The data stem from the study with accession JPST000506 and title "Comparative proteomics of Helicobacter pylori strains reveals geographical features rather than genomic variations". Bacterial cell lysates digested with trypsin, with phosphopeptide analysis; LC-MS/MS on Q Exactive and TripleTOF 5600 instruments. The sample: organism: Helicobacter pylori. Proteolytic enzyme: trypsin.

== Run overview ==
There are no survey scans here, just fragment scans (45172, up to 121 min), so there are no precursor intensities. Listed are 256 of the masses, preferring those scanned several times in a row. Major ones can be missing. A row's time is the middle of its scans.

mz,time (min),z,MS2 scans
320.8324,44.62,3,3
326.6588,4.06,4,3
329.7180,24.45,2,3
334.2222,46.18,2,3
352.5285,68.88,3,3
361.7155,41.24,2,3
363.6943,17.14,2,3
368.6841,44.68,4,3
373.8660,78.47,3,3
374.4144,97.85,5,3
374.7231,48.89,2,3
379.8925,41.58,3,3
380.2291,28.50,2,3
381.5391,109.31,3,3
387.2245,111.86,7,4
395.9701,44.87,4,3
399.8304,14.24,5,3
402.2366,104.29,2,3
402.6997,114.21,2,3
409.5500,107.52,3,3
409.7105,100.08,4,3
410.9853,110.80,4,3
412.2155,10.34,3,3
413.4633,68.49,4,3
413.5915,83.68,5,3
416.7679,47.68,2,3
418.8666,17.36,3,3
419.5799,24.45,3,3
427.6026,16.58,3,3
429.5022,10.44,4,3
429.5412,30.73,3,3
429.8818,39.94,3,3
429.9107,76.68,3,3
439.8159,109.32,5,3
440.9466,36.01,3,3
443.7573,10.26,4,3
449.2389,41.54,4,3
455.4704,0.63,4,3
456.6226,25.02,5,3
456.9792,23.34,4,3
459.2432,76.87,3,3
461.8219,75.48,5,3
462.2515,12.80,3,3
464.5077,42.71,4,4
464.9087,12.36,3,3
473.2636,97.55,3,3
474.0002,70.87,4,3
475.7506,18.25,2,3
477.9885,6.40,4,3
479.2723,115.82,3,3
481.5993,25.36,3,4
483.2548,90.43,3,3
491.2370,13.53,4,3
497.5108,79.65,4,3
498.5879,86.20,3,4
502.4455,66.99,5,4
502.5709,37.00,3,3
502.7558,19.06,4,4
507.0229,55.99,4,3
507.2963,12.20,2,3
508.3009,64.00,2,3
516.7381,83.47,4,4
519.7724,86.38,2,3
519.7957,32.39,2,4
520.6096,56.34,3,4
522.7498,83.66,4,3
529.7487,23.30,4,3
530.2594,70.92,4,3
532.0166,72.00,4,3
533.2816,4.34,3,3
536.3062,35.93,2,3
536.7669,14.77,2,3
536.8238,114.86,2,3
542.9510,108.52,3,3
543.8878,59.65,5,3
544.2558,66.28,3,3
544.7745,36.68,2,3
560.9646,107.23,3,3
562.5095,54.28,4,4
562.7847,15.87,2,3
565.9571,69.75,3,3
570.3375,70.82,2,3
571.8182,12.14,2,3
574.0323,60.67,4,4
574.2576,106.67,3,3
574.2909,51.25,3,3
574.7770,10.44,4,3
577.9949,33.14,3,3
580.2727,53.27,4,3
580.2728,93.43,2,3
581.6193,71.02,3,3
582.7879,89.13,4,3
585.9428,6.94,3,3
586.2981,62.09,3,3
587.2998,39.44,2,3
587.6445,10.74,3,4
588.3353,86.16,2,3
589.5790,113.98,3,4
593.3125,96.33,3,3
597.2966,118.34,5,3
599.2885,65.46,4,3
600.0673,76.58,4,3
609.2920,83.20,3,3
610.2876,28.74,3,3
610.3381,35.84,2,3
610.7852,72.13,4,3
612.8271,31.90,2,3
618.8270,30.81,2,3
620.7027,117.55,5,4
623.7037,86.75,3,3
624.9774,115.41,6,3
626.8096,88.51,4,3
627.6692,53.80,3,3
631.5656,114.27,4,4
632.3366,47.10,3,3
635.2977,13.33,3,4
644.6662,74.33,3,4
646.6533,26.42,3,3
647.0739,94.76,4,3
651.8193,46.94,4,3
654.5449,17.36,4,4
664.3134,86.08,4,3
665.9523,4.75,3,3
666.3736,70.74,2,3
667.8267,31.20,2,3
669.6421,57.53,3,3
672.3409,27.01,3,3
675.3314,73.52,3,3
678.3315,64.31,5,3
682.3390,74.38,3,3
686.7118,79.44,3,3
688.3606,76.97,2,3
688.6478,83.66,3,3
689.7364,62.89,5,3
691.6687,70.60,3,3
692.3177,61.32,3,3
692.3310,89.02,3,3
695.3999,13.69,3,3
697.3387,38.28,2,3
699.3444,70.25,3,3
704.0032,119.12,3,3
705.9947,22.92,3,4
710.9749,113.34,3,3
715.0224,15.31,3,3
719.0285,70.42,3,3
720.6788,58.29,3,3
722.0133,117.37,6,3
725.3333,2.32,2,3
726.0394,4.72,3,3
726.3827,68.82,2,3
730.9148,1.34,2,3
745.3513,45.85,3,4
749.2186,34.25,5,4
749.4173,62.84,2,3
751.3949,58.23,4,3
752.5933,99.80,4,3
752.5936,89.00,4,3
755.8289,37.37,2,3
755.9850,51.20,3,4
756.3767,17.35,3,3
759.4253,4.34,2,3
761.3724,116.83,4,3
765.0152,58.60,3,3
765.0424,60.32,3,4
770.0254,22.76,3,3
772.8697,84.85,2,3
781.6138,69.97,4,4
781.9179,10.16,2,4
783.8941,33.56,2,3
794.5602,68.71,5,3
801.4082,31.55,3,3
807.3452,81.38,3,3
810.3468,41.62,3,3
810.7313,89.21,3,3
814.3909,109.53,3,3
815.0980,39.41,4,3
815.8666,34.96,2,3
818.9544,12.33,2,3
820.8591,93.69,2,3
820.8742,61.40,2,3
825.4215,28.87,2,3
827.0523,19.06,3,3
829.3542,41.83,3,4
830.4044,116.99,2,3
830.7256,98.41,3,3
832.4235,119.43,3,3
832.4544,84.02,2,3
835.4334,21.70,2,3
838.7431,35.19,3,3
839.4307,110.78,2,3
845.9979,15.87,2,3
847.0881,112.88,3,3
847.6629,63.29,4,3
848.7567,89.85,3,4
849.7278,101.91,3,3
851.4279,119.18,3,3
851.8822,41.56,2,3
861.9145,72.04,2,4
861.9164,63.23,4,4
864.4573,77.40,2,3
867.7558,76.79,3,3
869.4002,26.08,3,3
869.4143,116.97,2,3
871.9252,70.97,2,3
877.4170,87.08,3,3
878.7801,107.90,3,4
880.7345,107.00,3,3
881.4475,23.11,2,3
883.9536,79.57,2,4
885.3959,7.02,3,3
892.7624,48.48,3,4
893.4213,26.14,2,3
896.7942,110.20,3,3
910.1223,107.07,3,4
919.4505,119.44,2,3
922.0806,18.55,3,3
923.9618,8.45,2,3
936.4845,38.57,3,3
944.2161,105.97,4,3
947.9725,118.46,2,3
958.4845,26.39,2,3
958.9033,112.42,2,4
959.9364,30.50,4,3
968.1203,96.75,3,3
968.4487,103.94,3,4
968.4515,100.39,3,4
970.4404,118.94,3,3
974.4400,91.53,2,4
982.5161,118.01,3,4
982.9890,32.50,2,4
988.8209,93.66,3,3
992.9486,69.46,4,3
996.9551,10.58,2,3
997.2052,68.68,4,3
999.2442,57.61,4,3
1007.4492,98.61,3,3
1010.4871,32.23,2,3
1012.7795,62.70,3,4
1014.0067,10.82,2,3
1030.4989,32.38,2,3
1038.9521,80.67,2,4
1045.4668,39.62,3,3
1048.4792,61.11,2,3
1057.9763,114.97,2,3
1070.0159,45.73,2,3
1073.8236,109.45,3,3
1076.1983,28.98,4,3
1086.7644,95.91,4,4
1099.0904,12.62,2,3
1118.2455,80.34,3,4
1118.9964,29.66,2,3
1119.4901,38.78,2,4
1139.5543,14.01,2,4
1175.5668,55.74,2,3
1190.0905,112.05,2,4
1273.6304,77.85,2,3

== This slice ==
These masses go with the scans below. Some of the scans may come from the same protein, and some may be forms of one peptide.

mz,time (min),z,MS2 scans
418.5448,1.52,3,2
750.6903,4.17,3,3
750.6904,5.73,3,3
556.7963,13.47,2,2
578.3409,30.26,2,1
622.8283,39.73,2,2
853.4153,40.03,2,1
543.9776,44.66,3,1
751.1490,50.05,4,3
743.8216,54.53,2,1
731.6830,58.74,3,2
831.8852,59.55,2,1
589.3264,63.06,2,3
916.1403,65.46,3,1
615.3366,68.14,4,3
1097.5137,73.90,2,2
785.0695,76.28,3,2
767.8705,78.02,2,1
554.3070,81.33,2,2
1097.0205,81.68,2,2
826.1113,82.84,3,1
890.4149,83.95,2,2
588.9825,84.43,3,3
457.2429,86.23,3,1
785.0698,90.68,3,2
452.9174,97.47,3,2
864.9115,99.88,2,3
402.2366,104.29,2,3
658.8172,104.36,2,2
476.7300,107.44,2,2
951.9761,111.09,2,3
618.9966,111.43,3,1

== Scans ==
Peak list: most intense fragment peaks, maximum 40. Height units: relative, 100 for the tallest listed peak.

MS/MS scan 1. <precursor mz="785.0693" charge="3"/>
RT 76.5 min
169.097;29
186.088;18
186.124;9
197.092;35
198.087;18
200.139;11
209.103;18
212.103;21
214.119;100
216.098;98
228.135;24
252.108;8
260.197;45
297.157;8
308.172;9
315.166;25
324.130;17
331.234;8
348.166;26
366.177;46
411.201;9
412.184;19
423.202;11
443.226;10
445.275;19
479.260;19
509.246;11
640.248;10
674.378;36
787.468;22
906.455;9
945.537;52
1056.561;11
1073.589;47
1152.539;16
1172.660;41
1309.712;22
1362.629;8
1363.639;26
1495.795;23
Fragment matches:
214.12 b2
216.10 int NT
945.54 y9
1073.59 y10
260.20 y2
1172.66 y11
674.38 y6
197.09 b2-NH3
315.17 b3
228.14 int NI
1495.80 y14
787.47 y7
1309.71 y12
412.18 b4-NH3
445.28 y4
209.10 int AH
198.09 int NT-H2O
186.09 int NA
324.13 int N(deam)AH
200.14 int NI-CO
1056.56 y10-NH3
423.20 int N(deam)AHV
443.23 int NTNI
411.20 b4-H2O
308.17 int AHV
906.46 y17^2+
186.12 a2
331.23 y3
297.16 b3-H2O
ID: VNTNINAMN(deam)AHVQSALTQNALK
ID confidence: 80%
Close rivals: VNTNIN(deam)AMNAHVQSALTQNALK, 15%

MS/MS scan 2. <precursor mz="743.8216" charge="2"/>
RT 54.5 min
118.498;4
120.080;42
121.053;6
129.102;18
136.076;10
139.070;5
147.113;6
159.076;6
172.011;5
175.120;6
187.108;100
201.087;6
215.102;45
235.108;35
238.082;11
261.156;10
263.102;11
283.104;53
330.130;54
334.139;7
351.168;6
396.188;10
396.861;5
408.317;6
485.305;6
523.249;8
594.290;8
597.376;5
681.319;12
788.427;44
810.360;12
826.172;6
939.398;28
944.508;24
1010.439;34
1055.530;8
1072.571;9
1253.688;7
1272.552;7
Fragment matches:
187.11 a2
330.13 b3
215.10 b2
120.08 Imm-F
235.11 int DF-CO
1010.44 y9
939.40 y8
129.10 y1-H2O
681.32 y6
810.36 y7
263.10 int DF
261.16 y2
523.25 y4
594.29 y5
334.14 int DFA
1272.55 y11
159.08 int SA
201.09 int AE
147.11 y1
ID: DVDFAEESAN(deam)FNK
ID confidence: 75%
Close rivals: DVDFAEESANFN(deam)K, 20%

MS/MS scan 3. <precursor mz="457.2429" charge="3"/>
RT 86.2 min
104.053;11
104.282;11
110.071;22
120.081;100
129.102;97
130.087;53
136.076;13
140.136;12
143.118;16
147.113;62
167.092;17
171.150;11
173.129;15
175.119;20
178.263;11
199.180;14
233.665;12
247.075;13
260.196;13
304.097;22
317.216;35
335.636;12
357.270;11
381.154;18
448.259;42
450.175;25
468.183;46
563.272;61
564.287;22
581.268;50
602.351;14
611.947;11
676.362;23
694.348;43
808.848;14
Fragment matches:
129.10 y1-H2O
147.11 y1
563.27 y5
130.09 y1-NH3
581.27 b5
468.18 b4
694.35 b6
448.26 y4
317.22 y3
450.18 b4-H2O
676.36 y6
304.10 int DMG
110.07 Imm-H
381.15 b3
247.08 int DM
260.20 y2
104.05 Imm-M
ID: (cam)-ADHSILLDMGIK
ID confidence: 60%
Close rivals: ADH(cam)SILLDMGIK, 10%

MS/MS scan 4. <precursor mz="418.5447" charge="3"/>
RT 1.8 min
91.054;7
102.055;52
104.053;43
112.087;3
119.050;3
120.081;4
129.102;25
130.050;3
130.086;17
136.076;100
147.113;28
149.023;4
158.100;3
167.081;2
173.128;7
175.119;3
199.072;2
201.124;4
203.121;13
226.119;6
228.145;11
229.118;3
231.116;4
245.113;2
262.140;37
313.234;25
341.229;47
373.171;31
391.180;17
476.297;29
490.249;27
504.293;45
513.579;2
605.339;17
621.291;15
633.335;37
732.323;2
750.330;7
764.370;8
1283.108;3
Fragment matches:
136.08 Imm-Y
102.06 Imm-E
341.23 b3
504.29 b4
104.05 Imm-M
262.14 y2
633.34 b5
373.17 y3-H2O
476.30 a4
147.11 y1
490.25 y4
313.23 a3
129.10 y1-H2O
130.09 y1-NH3
605.34 a5
391.18 y3
621.29 y5
203.12 int MV-CO
228.15 b2
764.37 b6
750.33 y6
231.12 int MV
201.12 int VE-CO
112.09 Imm-R-NH3
229.12 int VE
732.32 y6-H2O
245.11 y2-NH3
ID: RALYEMVEDK
ID confidence: 99%

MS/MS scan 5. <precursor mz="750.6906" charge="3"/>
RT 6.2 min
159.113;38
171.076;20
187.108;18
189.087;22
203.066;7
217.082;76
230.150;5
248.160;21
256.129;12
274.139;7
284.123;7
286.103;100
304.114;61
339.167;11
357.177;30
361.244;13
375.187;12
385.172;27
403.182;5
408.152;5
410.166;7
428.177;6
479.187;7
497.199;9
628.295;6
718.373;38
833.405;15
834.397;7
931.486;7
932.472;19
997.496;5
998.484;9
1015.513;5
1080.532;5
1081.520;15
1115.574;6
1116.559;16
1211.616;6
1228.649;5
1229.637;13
Fragment matches: none
ID: unassigned

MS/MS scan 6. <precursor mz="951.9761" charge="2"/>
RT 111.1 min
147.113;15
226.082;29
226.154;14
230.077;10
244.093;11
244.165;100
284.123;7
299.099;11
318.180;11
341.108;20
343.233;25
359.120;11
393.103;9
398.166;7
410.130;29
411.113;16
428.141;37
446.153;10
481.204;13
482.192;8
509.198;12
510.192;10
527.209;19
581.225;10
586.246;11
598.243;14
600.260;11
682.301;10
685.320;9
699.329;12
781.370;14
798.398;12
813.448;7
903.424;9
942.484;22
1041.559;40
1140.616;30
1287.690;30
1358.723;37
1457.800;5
Fragment matches:
244.17 y2
1041.56 y9
1358.72 y12
428.14 b4-H2O
1140.62 y10
1287.69 y11
226.08 b2-H2O
343.23 y3
942.48 y8
341.11 b3-H2O
527.21 b5-H2O
147.11 y1
598.24 b6-H2O
226.15 y2-H2O
359.12 b3
318.18 int VAF
244.09 b2
230.08 int ND
446.15 b4
813.45 y7
1457.80 y13
ID: ENDSVAFVVENNEIVPK
ID confidence: 99%

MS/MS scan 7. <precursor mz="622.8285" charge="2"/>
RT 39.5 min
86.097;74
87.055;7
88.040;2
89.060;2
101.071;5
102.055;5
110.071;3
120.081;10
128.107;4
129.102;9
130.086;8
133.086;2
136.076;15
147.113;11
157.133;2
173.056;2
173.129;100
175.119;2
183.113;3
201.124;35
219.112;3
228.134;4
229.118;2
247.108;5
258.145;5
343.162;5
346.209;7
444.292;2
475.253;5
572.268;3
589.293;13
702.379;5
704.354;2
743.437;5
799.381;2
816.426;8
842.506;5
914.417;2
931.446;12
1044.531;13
Fragment matches:
173.13 a2
86.10 Imm-L/I
201.12 b2
589.29 y5
1044.53 y9
931.45 y8
147.11 y1
129.10 y1-H2O
816.43 y7
130.09 y1-NH3
87.06 Imm-N
346.21 y3
475.25 y4
101.07 Imm-Q
343.16 int LDN
258.15 y2-NH3
102.06 Imm-E
702.38 y6
228.13 int NL
183.11 b2-H2O
572.27 y5-NH3
88.04 Imm-D
914.42 y8-NH3
229.12 int LD
ID: SILDNLNEAQK
ID confidence: 99%

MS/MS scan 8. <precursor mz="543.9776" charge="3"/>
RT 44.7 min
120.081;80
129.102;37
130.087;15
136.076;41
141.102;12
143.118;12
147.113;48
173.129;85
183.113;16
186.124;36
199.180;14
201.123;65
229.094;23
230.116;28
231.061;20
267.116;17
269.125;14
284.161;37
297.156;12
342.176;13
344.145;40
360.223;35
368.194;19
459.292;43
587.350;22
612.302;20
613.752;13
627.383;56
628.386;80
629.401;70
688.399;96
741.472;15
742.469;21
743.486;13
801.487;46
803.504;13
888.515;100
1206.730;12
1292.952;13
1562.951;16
Fragment matches:
888.52 y8
688.40 y6
173.13 a2
201.12 b2
147.11 y1
801.49 y7
459.29 y4
129.10 y1-H2O
284.16 b3-H2O
360.22 y3
230.12 int TQ
229.09 int NN
587.35 y5
612.30 b6-NH3
183.11 b2-H2O
130.09 y1-NH3
342.18 int NNI
ID: ISTVNNISITQVNVK
ID confidence: 99%

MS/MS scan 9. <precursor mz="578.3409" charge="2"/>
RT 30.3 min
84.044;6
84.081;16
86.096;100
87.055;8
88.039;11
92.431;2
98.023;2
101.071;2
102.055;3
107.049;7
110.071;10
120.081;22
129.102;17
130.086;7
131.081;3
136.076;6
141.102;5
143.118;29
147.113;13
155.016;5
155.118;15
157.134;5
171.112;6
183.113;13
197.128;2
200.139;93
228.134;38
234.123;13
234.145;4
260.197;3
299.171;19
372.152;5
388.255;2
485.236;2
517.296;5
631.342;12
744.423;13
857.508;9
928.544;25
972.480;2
Fragment matches:
86.10 Imm-L/I
200.14 a2
228.13 b2
928.54 y8
299.17 b3
129.10 y1-H2O
84.08 Imm-K-NH3
744.42 y6
147.11 y1
631.34 y5
857.51 y7
87.06 a1
130.09 y1-NH3
84.04 Imm-E-H2O
372.15 int NEQ
517.30 y4
102.06 Imm-E
260.20 y2
101.07 Imm-Q
485.24 int INEQ
388.26 y3
ID: NIALINEQIK
ID confidence: 99%

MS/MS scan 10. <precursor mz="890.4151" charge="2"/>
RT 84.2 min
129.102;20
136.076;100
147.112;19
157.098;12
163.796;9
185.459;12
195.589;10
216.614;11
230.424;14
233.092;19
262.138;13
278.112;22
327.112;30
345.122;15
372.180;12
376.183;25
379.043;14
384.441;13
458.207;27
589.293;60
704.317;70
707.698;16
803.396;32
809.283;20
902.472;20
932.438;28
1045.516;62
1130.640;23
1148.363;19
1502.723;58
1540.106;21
Fragment matches:
136.08 Imm-Y
704.32 y7
1045.52 y10
589.29 y6
1502.72 y14
803.40 y8
327.11 int PSC(cam)-H2O
932.44 y9
458.21 int PSC(cam)L
376.18 y3
278.11 b2
129.10 y1-H2O
147.11 y1
345.12 int PSC(cam)
262.14 y2
157.10 int GV
ID: YNPSC(cam)LLEVDGGVNDK
ID confidence: 99%

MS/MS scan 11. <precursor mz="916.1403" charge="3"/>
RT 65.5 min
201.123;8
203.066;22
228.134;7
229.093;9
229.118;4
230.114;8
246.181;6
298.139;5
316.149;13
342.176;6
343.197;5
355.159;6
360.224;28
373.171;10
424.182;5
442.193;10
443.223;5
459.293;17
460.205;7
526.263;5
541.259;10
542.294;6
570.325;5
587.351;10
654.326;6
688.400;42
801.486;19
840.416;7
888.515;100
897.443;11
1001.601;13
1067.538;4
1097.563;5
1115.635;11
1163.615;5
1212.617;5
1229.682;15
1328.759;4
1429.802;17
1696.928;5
Fragment matches: none
ID: unassigned

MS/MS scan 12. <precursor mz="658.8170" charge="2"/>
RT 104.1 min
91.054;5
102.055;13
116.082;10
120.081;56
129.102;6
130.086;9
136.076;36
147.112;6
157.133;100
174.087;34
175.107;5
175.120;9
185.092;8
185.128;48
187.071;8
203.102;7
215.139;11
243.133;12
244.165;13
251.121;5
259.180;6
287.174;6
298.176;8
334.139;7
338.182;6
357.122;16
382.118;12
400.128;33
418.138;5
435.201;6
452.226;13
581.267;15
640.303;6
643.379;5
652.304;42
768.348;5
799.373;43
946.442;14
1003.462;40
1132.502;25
Fragment matches:
157.13 a2
120.08 Imm-F
185.13 b2
799.37 y6
652.30 y5
1003.46 y8
136.08 Imm-Y
1132.50 y9
581.27 y4
946.44 y7
102.06 Imm-E
452.23 y3
243.13 int LE
215.14 int LE-CO
175.12 y1
187.07 int EG
334.14 int EGF
338.18 y2
435.20 y3-NH3
ID: ALEGFFAENYR
ID confidence: 99%

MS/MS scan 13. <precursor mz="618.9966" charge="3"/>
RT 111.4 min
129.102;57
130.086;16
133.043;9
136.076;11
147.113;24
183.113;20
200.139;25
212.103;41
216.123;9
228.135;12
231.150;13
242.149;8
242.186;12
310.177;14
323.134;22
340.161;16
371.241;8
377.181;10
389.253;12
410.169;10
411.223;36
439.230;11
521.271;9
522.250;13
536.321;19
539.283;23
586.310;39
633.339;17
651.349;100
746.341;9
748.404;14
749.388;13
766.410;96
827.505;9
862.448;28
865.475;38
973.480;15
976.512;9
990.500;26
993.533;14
Fragment matches:
651.35 b5
766.41 y6
129.10 y1-H2O
212.10 int PN
865.48 y7
411.22 y3
862.45 b7
990.50 b8
200.14 int QV-CO
147.11 y1
539.28 y4
536.32 b4
633.34 b5-H2O
130.09 y1-NH3
340.16 int PNQ
973.48 b8-NH3
310.18 y2
748.40 b6
993.53 y8
522.25 y4-NH3
749.39 y6-NH3
242.19 b2
389.25 b3
228.14 int QV
136.08 Imm-Y
439.23 int PNQV
410.17 int FFD
521.27 y4-H2O
976.51 y8-NH3
371.24 b3-H2O
242.15 int LQ
ID: KLFFDPNQVNLQTYK
ID confidence: 99%

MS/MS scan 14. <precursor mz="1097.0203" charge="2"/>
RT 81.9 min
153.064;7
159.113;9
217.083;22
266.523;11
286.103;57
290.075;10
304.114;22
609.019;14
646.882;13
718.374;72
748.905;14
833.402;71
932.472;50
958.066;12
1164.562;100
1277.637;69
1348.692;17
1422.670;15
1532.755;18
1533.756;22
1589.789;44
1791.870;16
Fragment matches:
1164.56 y11
718.37 y7
833.40 y8
1277.64 y12
286.10 b3-H2O
932.47 y9
1589.79 y16
304.11 b3
217.08 b2
1533.76 y15 isotope
1532.76 y15
1348.69 y13
ID: TDSVSNGPSALTMVN(deam)GGQDLTK
ID confidence: 90%

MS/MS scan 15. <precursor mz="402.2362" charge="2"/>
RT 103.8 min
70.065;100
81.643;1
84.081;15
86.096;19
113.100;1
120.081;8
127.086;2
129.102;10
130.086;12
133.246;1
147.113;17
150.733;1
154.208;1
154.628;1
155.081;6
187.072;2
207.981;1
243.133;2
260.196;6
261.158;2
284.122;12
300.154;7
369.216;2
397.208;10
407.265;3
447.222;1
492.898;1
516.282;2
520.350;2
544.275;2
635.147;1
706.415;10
Fragment matches:
86.10 Imm-L/I
147.11 y1
84.08 Imm-K-NH3
130.09 y1-NH3
129.10 y1-H2O
260.20 y2
516.28 a5
544.28 b5
187.07 b2
ID: DAQTKIK
ID confidence: 70%
Close rivals: PVFAEIK, 10%

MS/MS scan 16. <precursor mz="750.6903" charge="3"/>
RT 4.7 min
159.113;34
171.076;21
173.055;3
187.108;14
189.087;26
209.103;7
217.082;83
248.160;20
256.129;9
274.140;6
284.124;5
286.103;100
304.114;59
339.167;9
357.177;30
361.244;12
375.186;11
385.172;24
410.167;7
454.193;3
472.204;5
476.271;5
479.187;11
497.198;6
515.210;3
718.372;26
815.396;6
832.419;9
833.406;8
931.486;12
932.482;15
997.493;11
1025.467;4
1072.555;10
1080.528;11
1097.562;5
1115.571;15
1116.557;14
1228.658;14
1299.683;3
Fragment matches: none
ID: none found

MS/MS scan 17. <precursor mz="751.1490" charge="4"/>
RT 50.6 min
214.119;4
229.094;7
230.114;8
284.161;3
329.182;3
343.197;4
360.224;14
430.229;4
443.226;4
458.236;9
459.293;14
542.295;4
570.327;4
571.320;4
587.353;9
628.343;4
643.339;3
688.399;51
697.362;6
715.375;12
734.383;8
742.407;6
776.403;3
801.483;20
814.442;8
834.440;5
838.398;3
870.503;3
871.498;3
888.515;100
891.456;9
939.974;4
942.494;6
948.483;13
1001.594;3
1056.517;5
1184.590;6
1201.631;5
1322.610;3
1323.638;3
Fragment matches: none
ID: no peptide assigned

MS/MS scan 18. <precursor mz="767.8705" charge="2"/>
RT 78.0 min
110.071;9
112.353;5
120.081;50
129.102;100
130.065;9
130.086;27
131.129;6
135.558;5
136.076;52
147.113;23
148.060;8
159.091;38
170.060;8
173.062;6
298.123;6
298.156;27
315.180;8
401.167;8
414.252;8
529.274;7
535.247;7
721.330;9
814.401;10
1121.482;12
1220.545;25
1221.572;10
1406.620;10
Fragment matches:
129.10 y1-H2O
159.09 Imm-W
130.09 y1-NH3
298.16 b2-NH3
1220.55 y10
147.11 y1
1121.48 y9
814.40 b7
1406.62 y11
721.33 y5
315.18 b2
414.25 b3
401.17 int VDAD
529.27 b4
535.25 y4
ID: KWVDADVWQMEK
ID confidence: 99%

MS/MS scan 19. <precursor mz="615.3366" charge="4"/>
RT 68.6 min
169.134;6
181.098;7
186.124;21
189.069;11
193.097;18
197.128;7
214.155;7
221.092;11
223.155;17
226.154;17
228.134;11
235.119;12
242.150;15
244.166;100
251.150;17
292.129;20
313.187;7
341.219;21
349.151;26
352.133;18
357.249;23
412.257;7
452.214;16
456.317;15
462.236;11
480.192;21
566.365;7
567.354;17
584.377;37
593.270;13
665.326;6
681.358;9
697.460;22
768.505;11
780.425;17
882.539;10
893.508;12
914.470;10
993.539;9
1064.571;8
Fragment matches:
244.17 y2
584.38 y5
349.15 int GYQ
357.25 y3
697.46 y6
341.22 int QIV
480.19 b4
292.13 int YQ
193.10 int GY-CO
352.13 b3
226.15 y2-H2O
567.35 y5-NH3
242.15 int QI
456.32 y4
593.27 b5
768.51 y7
462.24 int GYQI
221.09 int GY
228.13 int QV
189.07 b2
882.54 y8
412.26 int AIQV
313.19 int AIQ
197.13 int PV
214.16 int QI-CO
169.13 int PV-CO
ID: MGYQIVTKPVM(cam)GDVNAIQVLPK
ID confidence: 40%
Close rivals: MGYQIVTKPVMGD(cam)VNAIQVLPK, 15%; MGYQIVTK(cam)PVMGDVNAIQVLPK, 15%

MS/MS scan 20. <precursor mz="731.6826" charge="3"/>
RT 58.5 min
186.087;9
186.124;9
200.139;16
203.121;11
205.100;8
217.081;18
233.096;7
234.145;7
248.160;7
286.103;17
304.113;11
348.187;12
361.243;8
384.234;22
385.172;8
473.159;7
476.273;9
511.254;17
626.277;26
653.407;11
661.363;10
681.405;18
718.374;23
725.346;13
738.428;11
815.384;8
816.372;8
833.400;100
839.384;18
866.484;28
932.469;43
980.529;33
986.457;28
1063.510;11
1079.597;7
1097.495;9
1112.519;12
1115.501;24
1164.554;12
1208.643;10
Same neutral mass as scan 14, in a different charge state, but 23 min earlier. Shared peaks include scan 14's b2, b3, y7, y8, y9 and y11.
Fragment matches:
833.40 y8
932.47 y9
718.37 y7
217.08 b2
286.10 b3-H2O
1164.55 y11
1112.52 b12-H2O
1063.51 y10
304.11 b3
186.09 int GQ
476.27 y4
816.37 y8-NH3
361.24 y3
205.10 int TM-CO
385.17 b4-H2O
815.38 y8-H2O
233.10 int TM
248.16 y2
ID: TDSVSNGPSALTMVN(deam)GGQDLTK
ID confidence: 99%

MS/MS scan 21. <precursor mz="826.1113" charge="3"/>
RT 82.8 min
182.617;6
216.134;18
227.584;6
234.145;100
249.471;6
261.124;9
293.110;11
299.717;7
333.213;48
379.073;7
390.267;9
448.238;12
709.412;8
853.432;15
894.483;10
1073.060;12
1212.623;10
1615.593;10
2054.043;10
Fragment matches:
234.15 y2
333.21 y3
216.13 y2-H2O
853.43 y7
448.24 y4
293.11 int YE
1212.62 y10
261.12 int PY
ID: RVRPIAQELNSPYVYELDVSK
ID confidence: 90%

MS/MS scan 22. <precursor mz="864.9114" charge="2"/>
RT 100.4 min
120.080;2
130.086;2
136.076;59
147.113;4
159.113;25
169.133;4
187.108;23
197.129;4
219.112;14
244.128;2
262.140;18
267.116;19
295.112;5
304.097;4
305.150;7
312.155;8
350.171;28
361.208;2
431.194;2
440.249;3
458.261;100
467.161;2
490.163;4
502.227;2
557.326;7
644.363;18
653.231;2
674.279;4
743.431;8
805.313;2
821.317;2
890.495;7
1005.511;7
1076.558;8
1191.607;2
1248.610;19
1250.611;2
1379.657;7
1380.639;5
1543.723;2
Fragment matches:
458.26 y4
136.08 Imm-Y
350.17 b3
159.11 a2
187.11 b2
1248.61 y12
267.12 int YM-CO
262.14 y2
644.36 y6
312.16 int PVD
1076.56 y10
743.43 y7
557.33 y5
890.50 y8
1379.66 y13
295.11 int YM
1380.64 y13 isotope
197.13 int VP
169.13 int VP-CO
304.10 int MGD
147.11 y1
440.25 y4-H2O
467.16 int YMGD
120.08 Imm-F
361.21 y3
821.32 b8-H2O
244.13 y2-H2O
130.09 y1-NH3
ID: SVYMGDADFVSVPVDK
ID confidence: 99%

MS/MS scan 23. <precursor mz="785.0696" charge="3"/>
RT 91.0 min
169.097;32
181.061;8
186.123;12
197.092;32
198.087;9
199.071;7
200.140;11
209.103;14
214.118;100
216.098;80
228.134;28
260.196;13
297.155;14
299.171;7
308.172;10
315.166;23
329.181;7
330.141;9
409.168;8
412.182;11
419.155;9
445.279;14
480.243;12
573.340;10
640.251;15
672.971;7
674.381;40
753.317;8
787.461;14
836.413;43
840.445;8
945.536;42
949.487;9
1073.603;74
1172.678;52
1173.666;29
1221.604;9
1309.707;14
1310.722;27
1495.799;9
Fragment matches:
214.12 b2
216.10 int NT
1073.60 y10
1172.68 y11
945.54 y9
674.38 y6
197.09 b2-NH3
1173.67 y11 isotope
228.13 int NI
315.17 b3
209.10 int AH
297.16 b3-H2O
1309.71 y12
445.28 y4
787.46 y7
260.20 y2
186.12 a2
200.14 int NI-CO
412.18 b4-NH3
573.34 y5
308.17 int AHV
198.09 int NT-H2O
1495.80 y14
330.14 int NTN
840.45 b16^2+
299.17 int INA
329.18 y6-NH3^2+
ID: VNTNINAMN(deam)AHVQSALTQNALK
ID confidence: 50%
Close rivals: VNTN(deam)INAMNAHVQSALTQNALK, 25%; VNTNIN(deam)AMNAHVQSALTQNALK, 20%

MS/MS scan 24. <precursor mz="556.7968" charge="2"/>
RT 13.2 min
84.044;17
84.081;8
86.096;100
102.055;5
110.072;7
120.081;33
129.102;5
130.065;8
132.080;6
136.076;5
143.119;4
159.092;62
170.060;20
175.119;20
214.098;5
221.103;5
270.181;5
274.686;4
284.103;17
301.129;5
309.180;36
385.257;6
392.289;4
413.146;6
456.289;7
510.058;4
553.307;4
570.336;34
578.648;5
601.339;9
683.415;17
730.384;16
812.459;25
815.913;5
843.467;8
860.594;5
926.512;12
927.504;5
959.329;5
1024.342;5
Fragment matches:
86.10 Imm-L/I
159.09 Imm-W
570.34 y5
812.46 y7
175.12 y1
284.10 b2-NH3
683.42 y6
84.04 Imm-E-H2O
926.51 y8
456.29 y4
385.26 y3
413.15 b3-NH3
301.13 b2
927.50 y8 isotope
102.06 Imm-E
553.31 y5-NH3
ID: WNEINAPLR
ID confidence: 99%

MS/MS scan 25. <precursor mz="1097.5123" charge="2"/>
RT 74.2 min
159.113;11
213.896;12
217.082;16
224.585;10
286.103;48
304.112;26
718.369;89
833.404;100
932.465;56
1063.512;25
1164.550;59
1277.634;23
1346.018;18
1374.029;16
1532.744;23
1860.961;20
Fragment matches:
833.40 y8
718.37 y7
1164.55 y11
932.47 y9
286.10 b3-H2O
304.11 b3
1063.51 y10
1277.63 y12
1532.74 y15
217.08 b2
ID: TDSVSDGPSALTMVN(deam)GGQDLTK
ID confidence: 90%

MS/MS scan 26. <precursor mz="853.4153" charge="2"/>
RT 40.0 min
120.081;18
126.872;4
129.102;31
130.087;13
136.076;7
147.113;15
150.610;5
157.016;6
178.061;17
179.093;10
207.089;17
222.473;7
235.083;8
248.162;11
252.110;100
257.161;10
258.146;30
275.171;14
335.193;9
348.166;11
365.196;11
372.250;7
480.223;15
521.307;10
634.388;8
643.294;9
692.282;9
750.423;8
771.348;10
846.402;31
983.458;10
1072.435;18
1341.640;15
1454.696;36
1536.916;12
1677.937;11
Fragment matches:
252.11 b2
1454.70 y12
129.10 y1-H2O
258.15 y2-NH3
120.08 Imm-F
1072.44 b9
1341.64 y11
147.11 y1
480.22 b4
275.17 y2
130.09 y1-NH3
365.20 b3
521.31 y4
257.16 y2-H2O
771.35 b6
643.29 b5
634.39 y5
136.08 Imm-Y
ID: GH(cam)LDYQEGDLFVQK
ID confidence: 45%
Close rivals: (cam)-GHLDYQEGDLFVQK, 25%

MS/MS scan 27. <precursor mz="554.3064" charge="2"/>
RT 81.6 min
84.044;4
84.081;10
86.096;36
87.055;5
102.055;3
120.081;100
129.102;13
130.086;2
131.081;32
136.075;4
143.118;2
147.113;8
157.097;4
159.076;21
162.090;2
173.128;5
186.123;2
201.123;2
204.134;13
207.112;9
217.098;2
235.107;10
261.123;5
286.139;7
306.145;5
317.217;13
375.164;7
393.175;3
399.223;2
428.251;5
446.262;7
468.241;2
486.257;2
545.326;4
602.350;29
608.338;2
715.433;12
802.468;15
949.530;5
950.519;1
Fragment matches:
120.08 Imm-F
86.10 Imm-L/I
131.08 a2
602.35 y6
159.08 b2
802.47 y8
204.13 y2
129.10 y1-H2O
317.22 y3
715.43 y7
235.11 int FS
84.08 Imm-K-NH3
207.11 int FS-CO
147.11 y1
375.16 b4-H2O
446.26 y4
286.14 int GVE
306.15 b3
949.53 y9
173.13 int SI-CO
428.25 y4-H2O
157.10 int GV
84.04 Imm-E-H2O
545.33 y5
393.18 b4
102.06 Imm-E
399.22 int IGVE
130.09 y1-NH3
201.12 int SI
186.12 y2-H2O
217.10 int FS-H2O
950.52 y9 isotope
ID: SAFSIGVELGK
ID confidence: 99%

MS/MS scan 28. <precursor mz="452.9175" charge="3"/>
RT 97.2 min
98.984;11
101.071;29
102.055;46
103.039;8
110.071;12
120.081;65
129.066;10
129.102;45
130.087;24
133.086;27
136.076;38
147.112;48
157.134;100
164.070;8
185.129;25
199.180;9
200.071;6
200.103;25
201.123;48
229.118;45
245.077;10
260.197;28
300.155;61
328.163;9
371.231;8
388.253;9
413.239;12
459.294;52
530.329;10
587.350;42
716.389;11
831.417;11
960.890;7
Fragment matches:
157.13 a2
300.16 b3
459.29 y4
201.12 int ID-CO
147.11 y1
102.06 Imm-E
229.12 int ID
129.10 y1-H2O
587.35 y6
101.07 Imm-Q
260.20 y2
185.13 b2
200.10 int AQ
130.09 y1-NH3
413.24 b4
716.39 y7
831.42 y8
129.07 int GA
245.08 int DE
530.33 y5
328.16 int GAAQ
388.25 y3
371.23 y3-NH3
ID: AIDLIDEGAAQLK
ID confidence: 99%

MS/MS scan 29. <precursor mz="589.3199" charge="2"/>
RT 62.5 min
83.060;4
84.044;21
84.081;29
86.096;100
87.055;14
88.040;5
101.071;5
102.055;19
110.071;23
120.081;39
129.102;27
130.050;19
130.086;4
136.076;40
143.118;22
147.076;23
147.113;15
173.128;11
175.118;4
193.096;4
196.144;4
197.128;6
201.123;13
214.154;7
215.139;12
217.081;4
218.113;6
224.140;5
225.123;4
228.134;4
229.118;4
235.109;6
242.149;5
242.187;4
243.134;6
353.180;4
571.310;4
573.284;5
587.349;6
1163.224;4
Fragment matches:
86.10 Imm-L/I
84.08 Imm-K-NH3
129.10 y1-H2O
110.07 Imm-H
84.04 Imm-Q-NH3
147.11 y1
87.06 Imm-N
101.07 a1
88.04 Imm-D
130.09 y1-NH3
242.19 y2-H2O
ID: QNHPKDTPIK
ID confidence: 60%

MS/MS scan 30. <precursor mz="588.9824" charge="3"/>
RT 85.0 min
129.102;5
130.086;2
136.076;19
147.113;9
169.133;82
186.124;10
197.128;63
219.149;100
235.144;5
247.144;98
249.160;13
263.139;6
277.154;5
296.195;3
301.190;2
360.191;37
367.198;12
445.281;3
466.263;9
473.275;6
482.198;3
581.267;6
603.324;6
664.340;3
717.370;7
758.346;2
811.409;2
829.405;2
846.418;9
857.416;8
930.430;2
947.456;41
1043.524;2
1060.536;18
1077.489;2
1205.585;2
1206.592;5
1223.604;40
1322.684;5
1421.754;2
Fragment matches:
219.15 a2
247.14 b2
169.13 int VP-CO
197.13 int VP
947.46 y8
1223.60 y10
360.19 int PVY
136.08 Imm-Y
1060.54 y9
249.16 int YI-CO
367.20 y3
846.42 y7
147.11 y1
466.26 y4
717.37 y6
473.28 int PVYI
263.14 int VY
603.32 y5
1322.68 y11
1206.59 y10-NH3
129.10 y1-H2O
235.14 int VY-CO
277.15 int YI
296.20 int VPV
482.20 int TENH
130.09 y1-NH3
930.43 y8-NH3
1205.59 y10-H2O
1043.52 y9-NH3
ID: VFVPVYITENHVGYK
ID confidence: 99%

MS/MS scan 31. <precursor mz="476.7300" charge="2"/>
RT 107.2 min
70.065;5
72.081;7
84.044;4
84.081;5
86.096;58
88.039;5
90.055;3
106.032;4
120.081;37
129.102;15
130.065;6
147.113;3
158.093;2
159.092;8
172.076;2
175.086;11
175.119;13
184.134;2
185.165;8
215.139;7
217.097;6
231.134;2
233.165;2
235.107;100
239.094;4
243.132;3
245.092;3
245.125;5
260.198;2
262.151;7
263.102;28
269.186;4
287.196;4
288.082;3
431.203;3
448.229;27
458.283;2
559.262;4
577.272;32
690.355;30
Fragment matches:
235.11 a2
86.10 Imm-L/I
120.08 Imm-F
577.27 y4
690.36 y5
263.10 b2
448.23 y3
175.12 y1
159.09 Imm-W
262.15 y2
215.14 int LE-CO
245.13 y2-NH3
88.04 a1
559.26 y4-H2O
84.04 Imm-E-H2O
431.20 y3-NH3
245.09 b2-H2O
243.13 int LE
158.09 y1-NH3
ID: DFLEWSR
ID confidence: 99%

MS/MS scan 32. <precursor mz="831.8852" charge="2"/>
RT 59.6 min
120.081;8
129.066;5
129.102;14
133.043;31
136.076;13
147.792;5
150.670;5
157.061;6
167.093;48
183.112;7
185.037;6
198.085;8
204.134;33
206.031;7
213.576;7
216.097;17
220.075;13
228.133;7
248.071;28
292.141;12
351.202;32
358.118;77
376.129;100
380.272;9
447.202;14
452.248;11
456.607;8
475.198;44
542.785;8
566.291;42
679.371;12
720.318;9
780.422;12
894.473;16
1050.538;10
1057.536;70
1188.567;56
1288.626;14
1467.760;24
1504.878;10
Fragment matches:
376.13 b3
358.12 b3-H2O
1057.54 y9
1188.57 y10
475.20 b4
566.29 y5
204.13 y2
351.20 y3
133.04 a1
248.07 b2
216.10 int SQ
894.47 y8
129.10 y1-H2O
447.20 a4
136.08 Imm-Y
220.08 a2
780.42 y7
679.37 y6
452.25 y4
120.08 Imm-F
198.09 int SQ-H2O
228.13 int QV
ID: C(cam)SQVMYNTINTFGK
ID confidence: 99%

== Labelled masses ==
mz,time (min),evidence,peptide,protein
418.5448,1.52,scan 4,RALYEMVEDK,clpB
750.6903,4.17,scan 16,unassigned,-
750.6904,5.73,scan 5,unassigned,-
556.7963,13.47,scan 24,WNEINAPLR,fabI
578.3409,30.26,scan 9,NIALINEQIK,dxr
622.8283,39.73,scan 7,SILDNLNEAQK,uvrD
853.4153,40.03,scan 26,GH(cam)LDYQEGDLFVQK (only a guess),"Glutathione hydrolase proenzyme (A0A238GXH4), if the peptide is right"
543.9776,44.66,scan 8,ISTVNNISITQVNVK,flaA
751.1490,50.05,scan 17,unassigned,-
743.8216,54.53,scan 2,DVDFAEESAN(deam)FNK (site uncertain),flaA
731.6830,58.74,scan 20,TDSVSNGPSALTMVN(deam)GGQDLTK,flaA
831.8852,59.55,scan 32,C(cam)SQVMYNTINTFGK,Phospho-sugar mutase (A0A4Y4WRS3)
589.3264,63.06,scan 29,QNHPKDTPIK (uncertain),"a variant or close relative of uvrD, if the peptide is right"
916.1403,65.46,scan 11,unassigned,-
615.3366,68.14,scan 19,MGYQIVTKPVM(cam)GDVNAIQVLPK (only a guess),"Glutathione hydrolase proenzyme (A0A238GXH4), if the peptide is right"
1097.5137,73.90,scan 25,TDSVSDGPSALTMVN(deam)GGQDLTK,flaA (or a close relative)
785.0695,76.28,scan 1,VNTNINAMN(deam)AHVQSALTQNALK (site uncertain),flaA
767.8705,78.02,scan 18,KWVDADVWQMEK,Hydantoinase/oxoprolinase family protein (A0ABD7CCN3)
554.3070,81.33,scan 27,SAFSIGVELGK,Phospho-sugar mutase (A0A4Y4WRS3)
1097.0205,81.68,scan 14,TDSVSNGPSALTMVN(deam)GGQDLTK,flaA
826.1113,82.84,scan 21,RVRPIAQELNSPYVYELDVSK,fabI
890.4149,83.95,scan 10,YNPSC(cam)LLEVDGGVNDK,rpe
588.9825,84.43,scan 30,VFVPVYITENHVGYK,rpsS
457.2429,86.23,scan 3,(cam)-ADHSILLDMGIK (uncertain),"a variant or close relative of HP_1037, if the peptide is right"
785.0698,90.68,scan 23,VNTNINAMN(deam)AHVQSALTQNALK (site uncertain),flaA
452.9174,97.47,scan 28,AIDLIDEGAAQLK,clpB
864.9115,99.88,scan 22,SVYMGDADFVSVPVDK,Glutathione hydrolase proenzyme (A0A238GXH4)
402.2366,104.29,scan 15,DAQTKIK (uncertain),-
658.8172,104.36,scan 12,ALEGFFAENYR,fbp
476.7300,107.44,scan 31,DFLEWSR,rpoD
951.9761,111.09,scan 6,ENDSVAFVVENNEIVPK,clpB
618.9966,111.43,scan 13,KLFFDPNQVNLQTYK,HP_1037

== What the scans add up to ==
- Scans 1, 2, 8, 14, 20, 23 and 25: 5 peptides of Flagellin A (flaA, P0A0S1). These scans cover residues 5-26, 311-332, 449-463 and 471-483 of its 510 residues. 1 of the peptides could also come from a close relative.
- Scans 4, 6 and 28: 3 peptides of Chaperone protein ClpB (clpB, P71404). These scans cover residues 387-399, 817-826 and 838-854 of its 856 residues.
- Scans 21 and 24: 2 peptides of Enoyl-[acyl-carrier-protein] reductase [NADH] FabI (fabI, O24990). These scans cover residues 47-67 and 208-216 of its 275 residues.
- Scans 27 and 32: 2 peptides of Phospho-sugar mutase (B0X69_08465, A0A4Y4WRS3). These scans cover residues 23-33 and 284-297 of its 459 residues.